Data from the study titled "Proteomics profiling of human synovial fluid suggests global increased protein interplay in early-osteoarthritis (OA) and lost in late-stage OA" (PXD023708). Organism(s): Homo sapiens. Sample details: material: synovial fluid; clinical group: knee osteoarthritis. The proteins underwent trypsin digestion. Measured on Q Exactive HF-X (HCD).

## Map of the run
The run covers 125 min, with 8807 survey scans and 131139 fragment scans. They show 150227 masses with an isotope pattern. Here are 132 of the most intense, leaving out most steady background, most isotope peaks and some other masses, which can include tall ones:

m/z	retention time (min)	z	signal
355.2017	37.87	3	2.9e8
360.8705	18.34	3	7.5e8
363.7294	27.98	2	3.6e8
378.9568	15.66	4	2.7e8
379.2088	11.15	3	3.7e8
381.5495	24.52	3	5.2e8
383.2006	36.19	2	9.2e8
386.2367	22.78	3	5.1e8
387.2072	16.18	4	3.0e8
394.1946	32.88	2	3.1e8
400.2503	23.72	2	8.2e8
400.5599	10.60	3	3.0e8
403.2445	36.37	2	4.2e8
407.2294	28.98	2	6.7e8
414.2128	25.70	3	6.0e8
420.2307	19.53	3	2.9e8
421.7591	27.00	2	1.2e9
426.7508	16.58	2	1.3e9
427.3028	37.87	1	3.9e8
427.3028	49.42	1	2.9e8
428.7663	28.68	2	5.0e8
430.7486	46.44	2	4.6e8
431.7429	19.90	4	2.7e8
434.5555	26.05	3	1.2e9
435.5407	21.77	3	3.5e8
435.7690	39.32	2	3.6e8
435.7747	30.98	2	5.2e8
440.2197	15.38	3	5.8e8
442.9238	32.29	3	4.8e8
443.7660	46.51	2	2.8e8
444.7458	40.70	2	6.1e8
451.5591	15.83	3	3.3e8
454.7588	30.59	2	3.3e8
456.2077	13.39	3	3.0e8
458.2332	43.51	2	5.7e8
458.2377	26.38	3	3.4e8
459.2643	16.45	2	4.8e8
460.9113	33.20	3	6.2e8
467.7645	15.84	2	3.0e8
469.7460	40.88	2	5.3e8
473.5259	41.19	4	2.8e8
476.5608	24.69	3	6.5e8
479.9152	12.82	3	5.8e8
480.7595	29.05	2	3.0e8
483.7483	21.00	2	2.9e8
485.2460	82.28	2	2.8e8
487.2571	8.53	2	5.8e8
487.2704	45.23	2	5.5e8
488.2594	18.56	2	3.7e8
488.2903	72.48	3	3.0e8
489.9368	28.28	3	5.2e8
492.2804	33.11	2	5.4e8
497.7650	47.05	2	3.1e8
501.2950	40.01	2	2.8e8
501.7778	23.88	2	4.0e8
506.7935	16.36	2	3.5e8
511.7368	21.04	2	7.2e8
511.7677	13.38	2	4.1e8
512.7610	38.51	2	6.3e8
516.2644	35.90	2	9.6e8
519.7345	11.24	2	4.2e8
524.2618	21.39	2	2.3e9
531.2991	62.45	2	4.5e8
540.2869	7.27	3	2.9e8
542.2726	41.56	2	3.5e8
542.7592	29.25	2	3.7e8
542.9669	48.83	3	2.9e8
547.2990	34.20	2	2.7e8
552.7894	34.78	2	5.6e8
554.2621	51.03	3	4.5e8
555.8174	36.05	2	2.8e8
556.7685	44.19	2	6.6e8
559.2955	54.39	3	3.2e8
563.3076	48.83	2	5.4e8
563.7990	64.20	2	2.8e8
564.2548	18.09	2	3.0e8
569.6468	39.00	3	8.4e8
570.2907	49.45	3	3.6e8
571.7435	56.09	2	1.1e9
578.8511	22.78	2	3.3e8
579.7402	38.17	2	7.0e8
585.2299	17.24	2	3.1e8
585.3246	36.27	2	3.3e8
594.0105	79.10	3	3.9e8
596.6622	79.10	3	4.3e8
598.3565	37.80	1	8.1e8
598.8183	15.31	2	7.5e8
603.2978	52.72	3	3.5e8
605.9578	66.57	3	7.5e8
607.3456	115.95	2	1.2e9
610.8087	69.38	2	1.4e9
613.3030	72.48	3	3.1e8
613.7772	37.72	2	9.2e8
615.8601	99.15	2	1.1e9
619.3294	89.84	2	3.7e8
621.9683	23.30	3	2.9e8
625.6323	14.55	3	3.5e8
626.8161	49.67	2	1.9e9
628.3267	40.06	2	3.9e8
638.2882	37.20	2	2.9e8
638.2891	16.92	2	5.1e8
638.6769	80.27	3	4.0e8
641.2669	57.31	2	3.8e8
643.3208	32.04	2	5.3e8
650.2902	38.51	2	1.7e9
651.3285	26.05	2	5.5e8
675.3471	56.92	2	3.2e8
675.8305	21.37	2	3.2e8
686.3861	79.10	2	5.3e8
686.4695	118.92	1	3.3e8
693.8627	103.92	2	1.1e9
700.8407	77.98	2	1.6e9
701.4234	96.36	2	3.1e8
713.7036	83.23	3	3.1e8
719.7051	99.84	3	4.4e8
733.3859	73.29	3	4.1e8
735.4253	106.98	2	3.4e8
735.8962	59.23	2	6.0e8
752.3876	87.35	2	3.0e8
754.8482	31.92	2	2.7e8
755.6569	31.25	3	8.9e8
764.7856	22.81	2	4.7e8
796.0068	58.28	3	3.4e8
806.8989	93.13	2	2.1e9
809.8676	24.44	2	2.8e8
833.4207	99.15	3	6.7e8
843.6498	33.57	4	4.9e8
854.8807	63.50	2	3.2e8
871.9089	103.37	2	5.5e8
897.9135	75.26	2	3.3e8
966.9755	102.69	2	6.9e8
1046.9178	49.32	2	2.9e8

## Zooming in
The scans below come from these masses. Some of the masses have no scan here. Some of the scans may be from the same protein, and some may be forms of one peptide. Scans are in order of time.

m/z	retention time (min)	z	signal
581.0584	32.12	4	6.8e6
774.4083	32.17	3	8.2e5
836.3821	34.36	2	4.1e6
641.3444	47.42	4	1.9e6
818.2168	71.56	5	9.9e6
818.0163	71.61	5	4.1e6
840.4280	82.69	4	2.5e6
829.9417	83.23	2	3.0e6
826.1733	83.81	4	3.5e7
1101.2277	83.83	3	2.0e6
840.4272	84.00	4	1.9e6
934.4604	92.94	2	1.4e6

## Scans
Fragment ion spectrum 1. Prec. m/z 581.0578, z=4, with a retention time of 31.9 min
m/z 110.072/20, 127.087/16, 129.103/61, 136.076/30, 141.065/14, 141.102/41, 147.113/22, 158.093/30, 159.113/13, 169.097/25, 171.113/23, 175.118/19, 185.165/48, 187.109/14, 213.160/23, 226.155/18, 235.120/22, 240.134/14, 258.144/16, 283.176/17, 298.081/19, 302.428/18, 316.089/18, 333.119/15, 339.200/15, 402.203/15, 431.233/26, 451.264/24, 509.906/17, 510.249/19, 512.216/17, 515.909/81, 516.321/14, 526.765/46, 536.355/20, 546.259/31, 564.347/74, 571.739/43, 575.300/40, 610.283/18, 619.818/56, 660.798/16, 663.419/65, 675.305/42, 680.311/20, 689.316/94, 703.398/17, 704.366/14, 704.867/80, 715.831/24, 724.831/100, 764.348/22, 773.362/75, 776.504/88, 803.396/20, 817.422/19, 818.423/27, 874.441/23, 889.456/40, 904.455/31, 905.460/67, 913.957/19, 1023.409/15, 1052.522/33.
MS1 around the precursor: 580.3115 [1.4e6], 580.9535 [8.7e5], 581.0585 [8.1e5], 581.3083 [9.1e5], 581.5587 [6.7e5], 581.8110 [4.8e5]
Assignments:
ion	m/z
int. PA-CO	141.102
y1-NH3	158.093
int. PA	169.097
int. LG	171.113
y1	175.118
a2	185.165
b2	213.160
int. PK	226.155
int. KE-H2O	240.134
int. KE	258.144
int. GPK	283.176
int. LPAG	339.200
y7²⁺	402.203
y4	431.233
y15³⁺	515.909
y5	546.259
y11²⁺	610.283
y12²⁺	660.798
b7	663.419
y6	675.305
y13-H2O²⁺	680.311
y13²⁺	689.316
y14-H2O²⁺	715.831
y14²⁺	724.831
y15-H2O²⁺	764.348
y15²⁺	773.362
b8	776.504
y7	803.396
y8	874.441
y18²⁺	913.957
Best candidate: VLGPKPALPAGTEDTAKEDAANR (prob. 0.99)

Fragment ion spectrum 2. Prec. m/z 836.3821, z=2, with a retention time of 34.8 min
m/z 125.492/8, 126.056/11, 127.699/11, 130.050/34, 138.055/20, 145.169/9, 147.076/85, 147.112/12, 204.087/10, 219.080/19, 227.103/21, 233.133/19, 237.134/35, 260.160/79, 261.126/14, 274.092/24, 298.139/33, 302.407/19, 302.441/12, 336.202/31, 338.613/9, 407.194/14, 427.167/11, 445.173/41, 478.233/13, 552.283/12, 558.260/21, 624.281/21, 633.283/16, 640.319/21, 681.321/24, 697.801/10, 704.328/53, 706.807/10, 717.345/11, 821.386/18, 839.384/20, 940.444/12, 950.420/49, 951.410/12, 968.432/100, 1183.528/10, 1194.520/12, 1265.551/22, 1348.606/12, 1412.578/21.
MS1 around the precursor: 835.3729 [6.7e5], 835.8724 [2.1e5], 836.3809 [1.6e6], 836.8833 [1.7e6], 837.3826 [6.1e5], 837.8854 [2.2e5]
Assignments:
ion	m/z
y1-NH3	130.050
y1	147.076
int. AM[Oxidation]	219.080
int. EP	227.103
int. M[Oxidation]L-CO	233.133
b2	237.134
y2	260.160
int. M[Oxidation]L	261.126
int. PEA	298.139
b3	336.202
y3	407.194
int. PEAM[Oxidation]	445.173
y4	478.233
b5	552.283
int. PEAM[Oxidation]L	558.260
b12-H2O²⁺	624.281
b12²⁺	633.283
b6	681.321
b13-H2O²⁺	697.801
y6	704.328
b13²⁺	706.807
b8-H2O	821.386
b8	839.384
b9-H2O	950.420
b9	968.432
b11	1194.520
b12	1265.551
b13-CH4SO	1348.606
b13	1412.578
Best candidate: VHVSEEGTEPEAM[Oxidation]LQ (prob. 0.99)

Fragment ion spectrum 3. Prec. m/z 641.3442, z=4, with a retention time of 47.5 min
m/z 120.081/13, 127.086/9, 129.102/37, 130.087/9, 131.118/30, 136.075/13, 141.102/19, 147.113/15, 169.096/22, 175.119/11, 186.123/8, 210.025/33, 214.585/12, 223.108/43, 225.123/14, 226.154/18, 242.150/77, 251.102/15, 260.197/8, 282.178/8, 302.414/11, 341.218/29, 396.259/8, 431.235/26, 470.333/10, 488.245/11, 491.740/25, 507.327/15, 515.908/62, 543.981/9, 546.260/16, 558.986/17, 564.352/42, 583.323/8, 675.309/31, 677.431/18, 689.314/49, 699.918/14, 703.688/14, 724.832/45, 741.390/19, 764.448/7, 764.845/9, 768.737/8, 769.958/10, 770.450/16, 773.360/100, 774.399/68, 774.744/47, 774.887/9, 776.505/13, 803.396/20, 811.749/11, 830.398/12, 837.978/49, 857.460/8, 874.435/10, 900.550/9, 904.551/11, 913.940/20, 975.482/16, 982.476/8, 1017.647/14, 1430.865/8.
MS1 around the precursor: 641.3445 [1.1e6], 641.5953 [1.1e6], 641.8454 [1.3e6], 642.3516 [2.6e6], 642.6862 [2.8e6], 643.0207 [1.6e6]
Against scan 1, the neutral mass is about 241.15 Da heavier. Recurring here: that scan's y6, y7, y8, y13²⁺, y14²⁺, y15²⁺, y15³⁺ and y18²⁺. Shifted by that mass: that scan's b7 to 904.551 (b9 here), b8 to 1017.647 (b10 here).
Assignments:
ion	m/z
int. PA-CO	141.102
int. PA	169.096
y1	175.119
b2-NH3	225.123
int. PK	226.154
b2	242.150
int. PAL	282.178
b3	341.218
int. LGPK	396.259
y4	431.235
y9²⁺	488.245
int. PKPAL	507.327
y15³⁺	515.908
y5	546.260
y6	675.309
y13²⁺	689.314
y21³⁺	703.688
y14²⁺	724.832
y22³⁺	741.390
y15-NH3²⁺	764.845
y15²⁺	773.360
y23³⁺	774.399
y7	803.396
y8	874.435
b9	904.551
y18²⁺	913.940
y9	975.482
b10	1017.647
Best candidate: LQVLGPKPALPAGTEDTAKEDAANR (prob. 0.99)

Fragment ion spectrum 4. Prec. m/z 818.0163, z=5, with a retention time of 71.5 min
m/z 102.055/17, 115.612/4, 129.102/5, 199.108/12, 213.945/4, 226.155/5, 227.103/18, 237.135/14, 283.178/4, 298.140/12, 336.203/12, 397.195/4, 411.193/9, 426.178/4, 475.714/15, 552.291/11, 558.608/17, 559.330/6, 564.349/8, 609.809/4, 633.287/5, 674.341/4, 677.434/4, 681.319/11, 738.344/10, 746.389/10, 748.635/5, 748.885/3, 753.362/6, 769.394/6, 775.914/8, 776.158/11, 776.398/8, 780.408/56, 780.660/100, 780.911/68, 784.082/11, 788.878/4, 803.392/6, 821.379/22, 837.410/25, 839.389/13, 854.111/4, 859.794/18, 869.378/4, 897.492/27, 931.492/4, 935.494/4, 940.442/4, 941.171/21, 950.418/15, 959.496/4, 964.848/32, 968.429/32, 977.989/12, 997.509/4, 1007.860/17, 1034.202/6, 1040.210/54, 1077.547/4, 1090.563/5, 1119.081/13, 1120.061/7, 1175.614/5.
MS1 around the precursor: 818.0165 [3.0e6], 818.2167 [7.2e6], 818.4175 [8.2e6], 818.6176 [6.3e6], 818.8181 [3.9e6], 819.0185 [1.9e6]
Against scan 2, the neutral mass is about 2414.30 Da heavier. Recurring here: scan 2's b2, b3, b6, b8, b9 and b12²⁺.
Assignments:
ion	m/z
E immonium	102.055
y1-H2O	129.102
int. EP-CO	199.108
int. PK	226.155
int. EP	227.103
b2	237.135
int. GPK	283.178
int. PEA	298.140
b3	336.203
b8-H2O²⁺	411.193
b9-H2O²⁺	475.714
y10²⁺	552.291
y16³⁺	558.608
y5	559.330
y11²⁺	609.809
b12²⁺	633.287
b6	681.319
b7	738.344
y22³⁺	746.389
y14²⁺	753.362
y23³⁺	784.082
y15²⁺	788.878
y7	803.392
b8-H2O	821.379
y16²⁺	837.410
b8	839.389
y25³⁺	859.794
y26³⁺	897.492
y8	931.492
a9	940.442
y27³⁺	941.171
b9-H2O	950.418
y28³⁺	964.848
b9	968.429
y19²⁺	977.989
y29³⁺	1007.860
y30³⁺	1040.210
y21²⁺	1090.563
y22²⁺	1119.081
y23²⁺	1175.614
Best candidate: VHVSEEGTEPEAMLQVLGPKPALPAGTEDTAKEDAANRK (prob. 0.99)

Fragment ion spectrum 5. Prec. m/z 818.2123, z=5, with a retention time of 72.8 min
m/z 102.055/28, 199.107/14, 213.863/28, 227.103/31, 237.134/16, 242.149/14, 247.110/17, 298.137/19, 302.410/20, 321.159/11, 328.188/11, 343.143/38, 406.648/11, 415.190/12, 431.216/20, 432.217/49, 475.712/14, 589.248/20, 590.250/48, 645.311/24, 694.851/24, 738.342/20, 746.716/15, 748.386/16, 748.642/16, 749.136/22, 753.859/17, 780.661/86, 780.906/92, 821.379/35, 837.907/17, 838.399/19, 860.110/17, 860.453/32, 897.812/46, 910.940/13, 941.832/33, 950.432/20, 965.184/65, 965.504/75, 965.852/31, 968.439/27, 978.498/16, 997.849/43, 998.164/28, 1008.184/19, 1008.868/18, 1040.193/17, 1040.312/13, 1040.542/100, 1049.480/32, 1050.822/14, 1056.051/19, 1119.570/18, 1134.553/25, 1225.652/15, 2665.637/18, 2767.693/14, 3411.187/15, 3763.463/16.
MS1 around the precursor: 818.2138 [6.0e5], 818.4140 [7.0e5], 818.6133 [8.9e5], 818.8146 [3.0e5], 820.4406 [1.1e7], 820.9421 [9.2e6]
Against scan 4, this peptide measures about 0.98 Da heavier. Shared peaks include that scan's b2, b7 and b9. Moved by the same mass, divided by the ion's charge: that scan's y14²⁺ to 753.859, y16²⁺ to 837.907, y19²⁺ to 978.498, y22²⁺ to 1119.570, y22³⁺ to 746.716.
Assignments:
ion	m/z
E immonium	102.055
b2	237.134
b9-H2O²⁺	475.712
b7	738.342
y22³⁺	746.716
y14²⁺	753.859
b8-H2O	821.379
y16²⁺	837.907
y25³⁺	860.110
y26³⁺	897.812
b9-H2O	950.432
y28³⁺	965.184
b9	968.439
y19²⁺	978.498
y29³⁺	1008.184
y30³⁺	1040.542
y22²⁺	1119.570
y24²⁺	1225.652
Best candidate: VHVSEEGTEPEAMLQVLGPKPALPAGTEDTAKEDAAN[Deamidated]RK (prob. 0.65)

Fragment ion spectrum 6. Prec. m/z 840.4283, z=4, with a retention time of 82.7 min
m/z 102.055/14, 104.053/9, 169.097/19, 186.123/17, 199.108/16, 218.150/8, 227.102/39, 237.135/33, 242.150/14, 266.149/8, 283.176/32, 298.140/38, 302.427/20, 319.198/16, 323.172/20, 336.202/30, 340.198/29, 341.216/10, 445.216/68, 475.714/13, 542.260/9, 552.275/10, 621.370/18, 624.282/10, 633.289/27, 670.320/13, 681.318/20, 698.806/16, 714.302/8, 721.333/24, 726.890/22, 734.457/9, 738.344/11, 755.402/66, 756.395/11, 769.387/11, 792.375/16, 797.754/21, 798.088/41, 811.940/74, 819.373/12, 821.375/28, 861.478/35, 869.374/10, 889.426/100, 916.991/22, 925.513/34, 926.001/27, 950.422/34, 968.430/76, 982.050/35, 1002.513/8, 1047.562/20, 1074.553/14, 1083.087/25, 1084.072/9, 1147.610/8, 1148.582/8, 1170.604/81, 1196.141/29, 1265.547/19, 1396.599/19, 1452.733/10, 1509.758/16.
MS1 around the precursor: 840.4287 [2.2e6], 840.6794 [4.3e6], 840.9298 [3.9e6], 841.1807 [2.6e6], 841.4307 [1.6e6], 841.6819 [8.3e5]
Relative to scan 4, the neutral mass is about 727.36 Da lighter. The peaks in common include that scan's b2, b3, b6, b7, b9 and b12²⁺. Shifted by that mass, divided by the ion's charge: that scan's y21²⁺ to 726.890 (y14²⁺ here), y22²⁺ to 755.402 (y15²⁺ here), y23²⁺ to 811.940 (y16²⁺ here), y30³⁺ to 797.754 (y23³⁺ here).
Assignments:
ion	m/z
E immonium	102.055
M immonium	104.053
int. PA	169.097
int. EP-CO	199.108
y2	218.150
int. EP	227.102
b2	237.135
int. LQ	242.150
int. PK[Carbamidomethyl]	283.176
int. PEA	298.140
y3	319.198
b3	336.202
int. GPK[Carbamidomethyl]	340.198
int. LQV	341.216
y9²⁺	445.216
b9-H2O²⁺	475.714
b5	552.275
b12-H2O²⁺	624.282
b12²⁺	633.289
int. PEAMLQ	670.320
b6	681.318
b13²⁺	698.806
y7	721.333
y14²⁺	726.890
b7	738.344
y15²⁺	755.402
y8	792.375
y23³⁺	797.754
y23³⁺ iso1	798.088
y16²⁺	811.940
b15²⁺	819.373
b8-H2O	821.375
y17²⁺	861.478
y9	889.426
y18-NH3²⁺	916.991
y18²⁺	925.513
b9-H2O	950.422
b9	968.430
y19²⁺	982.050
y10	1002.513
y20²⁺	1047.562
y21²⁺	1083.087
y22²⁺	1147.610
y12	1170.604
y23²⁺	1196.141
b12	1265.547
b13	1396.599
Best candidate: VHVSEEGTEPEAMLQVLGPK[Carbamidomethyl]PALPAGTEDTAK (prob. 0.75)

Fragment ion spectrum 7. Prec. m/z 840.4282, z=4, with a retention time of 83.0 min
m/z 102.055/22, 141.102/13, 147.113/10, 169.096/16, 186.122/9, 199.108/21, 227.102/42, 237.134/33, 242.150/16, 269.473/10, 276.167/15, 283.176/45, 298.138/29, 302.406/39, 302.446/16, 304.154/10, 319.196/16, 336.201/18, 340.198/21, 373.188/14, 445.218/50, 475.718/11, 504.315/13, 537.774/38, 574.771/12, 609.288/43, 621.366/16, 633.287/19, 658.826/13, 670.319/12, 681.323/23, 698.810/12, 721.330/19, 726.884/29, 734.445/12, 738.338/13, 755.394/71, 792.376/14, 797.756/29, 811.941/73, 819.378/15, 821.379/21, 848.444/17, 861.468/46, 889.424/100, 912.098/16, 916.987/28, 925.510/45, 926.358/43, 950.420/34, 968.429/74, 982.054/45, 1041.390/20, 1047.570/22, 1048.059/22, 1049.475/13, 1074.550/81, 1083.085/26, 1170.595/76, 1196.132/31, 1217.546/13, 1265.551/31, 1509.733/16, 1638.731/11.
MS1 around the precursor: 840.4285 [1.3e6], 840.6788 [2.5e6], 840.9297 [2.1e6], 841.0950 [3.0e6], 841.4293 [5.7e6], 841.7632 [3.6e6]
Against scan 4, this peptide measures about 727.36 Da lighter. Recurring here: scan 4's b2, b3, b6, b7, b9 and b12²⁺. Moved by the same mass, divided by the ion's charge: scan 4's y21²⁺ to 726.884 (y14²⁺ here), y22²⁺ to 755.394 (y15²⁺ here), y23²⁺ to 811.941 (y16²⁺ here), y30³⁺ to 797.756 (y23³⁺ here).
Assignments:
ion	m/z
E immonium	102.055
int. PA-CO	141.102
y1	147.113
int. PA	169.096
int. EP-CO	199.108
int. EP	227.102
b2	237.134
int. LQ	242.150
int. PK[Carbamidomethyl]	283.176
int. PEA	298.138
y3	319.196
b3	336.201
int. GPK[Carbamidomethyl]	340.198
int. MLQ	373.188
y9²⁺	445.218
b9-H2O²⁺	475.718
b12²⁺	633.287
int. PEAMLQ	670.319
b6	681.323
b13²⁺	698.810
y7	721.330
y14²⁺	726.884
b7	738.338
y15²⁺	755.394
y8	792.376
y23³⁺	797.756
y16²⁺	811.941
b15²⁺	819.378
b8-H2O	821.379
y17²⁺	861.468
y9	889.424
y18-NH3²⁺	916.987
y18²⁺	925.510
b9-H2O	950.420
b9	968.429
y19²⁺	982.054
y20²⁺	1047.570
y21²⁺	1083.085
y12	1170.595
y23²⁺	1196.132
b12	1265.551
Best candidate: VHVSEEGTEPEAMLQVLGPK[Carbamidomethyl]PALPAGTEDTAK (prob. 0.75)

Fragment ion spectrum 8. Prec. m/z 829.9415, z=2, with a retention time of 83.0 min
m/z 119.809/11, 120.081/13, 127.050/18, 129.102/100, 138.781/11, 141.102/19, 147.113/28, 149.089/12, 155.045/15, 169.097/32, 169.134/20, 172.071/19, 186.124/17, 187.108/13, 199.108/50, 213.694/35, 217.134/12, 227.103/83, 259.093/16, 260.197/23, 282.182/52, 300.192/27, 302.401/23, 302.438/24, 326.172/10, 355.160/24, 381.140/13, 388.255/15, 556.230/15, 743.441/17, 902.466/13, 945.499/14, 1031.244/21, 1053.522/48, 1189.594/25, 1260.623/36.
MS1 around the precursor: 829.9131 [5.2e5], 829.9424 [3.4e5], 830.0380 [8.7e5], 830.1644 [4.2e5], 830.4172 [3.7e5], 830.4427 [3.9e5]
Assignments:
ion	m/z
F immonium	120.081
y1-H2O	129.102
y1	147.113
b2-H2O	169.097
b2	187.108
y2	260.197
b3-H2O	282.182
b3	300.192
y4	388.255
y11	1189.594
y12	1260.623
Best candidate: VSLVADENPFAQGALK (prob. 0.99)

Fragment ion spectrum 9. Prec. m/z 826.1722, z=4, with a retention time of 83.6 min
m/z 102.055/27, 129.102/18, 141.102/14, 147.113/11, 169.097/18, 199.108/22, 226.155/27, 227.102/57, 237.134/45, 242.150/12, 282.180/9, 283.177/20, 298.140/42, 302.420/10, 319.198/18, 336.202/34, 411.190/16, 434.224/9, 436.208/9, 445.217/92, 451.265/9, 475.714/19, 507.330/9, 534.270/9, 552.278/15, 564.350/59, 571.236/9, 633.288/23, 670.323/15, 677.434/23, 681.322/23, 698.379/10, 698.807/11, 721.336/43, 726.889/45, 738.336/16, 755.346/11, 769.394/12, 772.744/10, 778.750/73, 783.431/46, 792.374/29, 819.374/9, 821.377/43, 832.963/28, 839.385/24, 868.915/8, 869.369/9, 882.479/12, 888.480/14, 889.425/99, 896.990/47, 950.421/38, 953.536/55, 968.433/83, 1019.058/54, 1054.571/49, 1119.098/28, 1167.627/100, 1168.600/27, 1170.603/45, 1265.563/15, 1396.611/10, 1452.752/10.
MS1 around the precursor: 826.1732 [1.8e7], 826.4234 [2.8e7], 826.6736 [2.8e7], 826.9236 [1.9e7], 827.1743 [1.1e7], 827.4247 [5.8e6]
Against scan 4, the neutral mass is about 784.39 Da lighter. Recurring here: scan 4's b2, b3, b6, b7, b8, b9 and b12²⁺. Shifted by that mass, divided by the ion's charge: scan 4's y16²⁺ to 445.217 (y9²⁺ here), y21²⁺ to 698.379 (y14²⁺ here), y22²⁺ to 726.889 (y15²⁺ here), y23²⁺ to 783.431 (y16²⁺ here), y30³⁺ to 778.750 (y23³⁺ here).
Assignments:
ion	m/z
E immonium	102.055
y1-H2O	129.102
int. PA-CO	141.102
y1	147.113
int. PA	169.097
int. EP-CO	199.108
int. PK	226.155
int. EP	227.102
b2	237.134
int. LQ	242.150
int. PAL	282.180
int. GPK	283.177
int. PEA	298.140
y3	319.198
b3	336.202
b8-H2O²⁺	411.190
y4	434.224
y9-H2O²⁺	436.208
y9²⁺	445.217
b9-H2O²⁺	475.714
int. PKPAL	507.330
b5-H2O	534.270
b5	552.278
int. PAGTED	571.236
b12²⁺	633.288
int. PEAMLQ	670.323
b6	681.322
y14²⁺	698.379
b13²⁺	698.807
y7	721.336
y15²⁺	726.889
b7	738.336
b14²⁺	755.346
y23³⁺	778.750
y16²⁺	783.431
y8	792.374
b15²⁺	819.374
b8-H2O	821.377
y17²⁺	832.963
b8	839.385
b16²⁺	868.915
y18-NH3²⁺	888.480
y9	889.425
y18²⁺	896.990
b9-H2O	950.421
y19²⁺	953.536
b9	968.433
y20²⁺	1019.058
y21²⁺	1054.571
y22²⁺	1119.098
y23²⁺	1167.627
y12	1170.603
b12	1265.563
b13	1396.611
y15	1452.752
Best candidate: VHVSEEGTEPEAMLQVLGPKPALPAGTEDTAK (prob. 0.99)

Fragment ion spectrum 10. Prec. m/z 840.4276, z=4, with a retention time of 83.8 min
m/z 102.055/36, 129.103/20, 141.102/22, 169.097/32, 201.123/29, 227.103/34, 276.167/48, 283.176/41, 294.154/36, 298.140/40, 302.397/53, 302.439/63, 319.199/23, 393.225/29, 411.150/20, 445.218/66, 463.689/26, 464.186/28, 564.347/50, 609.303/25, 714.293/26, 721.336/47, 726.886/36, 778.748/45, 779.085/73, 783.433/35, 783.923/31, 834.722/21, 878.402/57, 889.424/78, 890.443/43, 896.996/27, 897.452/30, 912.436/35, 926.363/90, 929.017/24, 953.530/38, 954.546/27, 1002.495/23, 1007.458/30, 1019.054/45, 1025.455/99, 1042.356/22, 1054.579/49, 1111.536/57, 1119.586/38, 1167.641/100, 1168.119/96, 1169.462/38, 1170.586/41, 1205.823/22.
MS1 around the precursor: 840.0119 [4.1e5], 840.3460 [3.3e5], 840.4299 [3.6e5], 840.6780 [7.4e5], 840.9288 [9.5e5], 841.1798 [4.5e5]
Assignments:
ion	m/z
E immonium	102.055
y1-H2O	129.103
int. PA-CO	141.102
int. PA	169.097
y2-NH3	201.123
int. EP	227.103
int. GPK	283.176
b2	294.154
int. PEA	298.140
y3	319.199
b3	393.225
y9²⁺	445.218
b5	609.303
y7	721.336
y15²⁺	726.886
y23³⁺	778.748
y23³⁺ iso1	779.085
y16²⁺	783.433
b8-H2O	878.402
y9	889.424
y18²⁺	896.996
y19²⁺	953.530
y10	1002.495
b9-H2O	1007.458
y20²⁺	1019.054
b9	1025.455
y21²⁺	1054.579
y23²⁺	1167.641
y12	1170.586
Best candidate: VH[Carbamidomethyl]VSEEGTEPEAMLQVLGPKPALPAGTEDTAK (prob. 0.35)

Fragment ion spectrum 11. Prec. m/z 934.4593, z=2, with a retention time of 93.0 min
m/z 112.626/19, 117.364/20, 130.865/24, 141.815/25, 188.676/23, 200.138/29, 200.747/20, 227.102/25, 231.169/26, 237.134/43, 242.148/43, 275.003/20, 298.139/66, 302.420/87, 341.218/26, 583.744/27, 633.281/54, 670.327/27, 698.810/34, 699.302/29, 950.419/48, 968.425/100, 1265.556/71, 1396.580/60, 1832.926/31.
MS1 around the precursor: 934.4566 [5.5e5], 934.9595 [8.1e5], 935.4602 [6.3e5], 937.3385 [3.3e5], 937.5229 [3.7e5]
Against scan 9, this peptide measures about 1433.76 Da lighter. Shared peaks include that scan's b2, b9, b12, b12²⁺ and b13²⁺.
Assignments:
ion	m/z
int. EP	227.102
y2	231.169
b2	237.134
int. LQ	242.148
int. PEA	298.139
y3-H2O	341.218
b12²⁺	633.281
b13²⁺	698.810
b9-H2O	950.419
b9	968.425
b12	1265.556
b13	1396.580
Best candidate: VHVSEEGTEPEAMLQVL (prob. 0.90)

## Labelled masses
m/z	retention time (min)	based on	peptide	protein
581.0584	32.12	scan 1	VLGPKPALPAGTEDTAKEDAANR	GSN
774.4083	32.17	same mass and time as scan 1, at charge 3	VLGPKPALPAGTEDTAKEDAANR	GSN
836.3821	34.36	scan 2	VHVSEEGTEPEAM[Oxidation]LQ	GSN
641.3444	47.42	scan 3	LQVLGPKPALPAGTEDTAKEDAANR	GSN
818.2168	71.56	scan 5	VHVSEEGTEPEAMLQVLGPKPALPAGTEDTAKEDAAN[Deamidated]RK (uncertain)	GSN, if the peptide is right
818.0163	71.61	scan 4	VHVSEEGTEPEAMLQVLGPKPALPAGTEDTAKEDAANRK	GSN
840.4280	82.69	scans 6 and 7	VHVSEEGTEPEAMLQVLGPK[Carbamidomethyl]PALPAGTEDTAK (uncertain)	GSN, if the peptide is right
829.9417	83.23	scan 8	VSLVADENPFAQGALK	GSN
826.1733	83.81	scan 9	VHVSEEGTEPEAMLQVLGPKPALPAGTEDTAK	GSN
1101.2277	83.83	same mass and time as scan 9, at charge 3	VHVSEEGTEPEAMLQVLGPKPALPAGTEDTAK	GSN
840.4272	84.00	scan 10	VH[Carbamidomethyl]VSEEGTEPEAMLQVLGPKPALPAGTEDTAK (only a guess)	GSN, if the peptide is right
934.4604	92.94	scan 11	VHVSEEGTEPEAMLQVL	GSN

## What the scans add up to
- Scans 1, 2, 3, 4, 8, 9 and 11: 7 peptides of Gelsolin (GSN, P06396). These scans cover residues 258-296 and 312-327 of its 782 residues. Scans 5, 6, 7 and 10 may belong here too.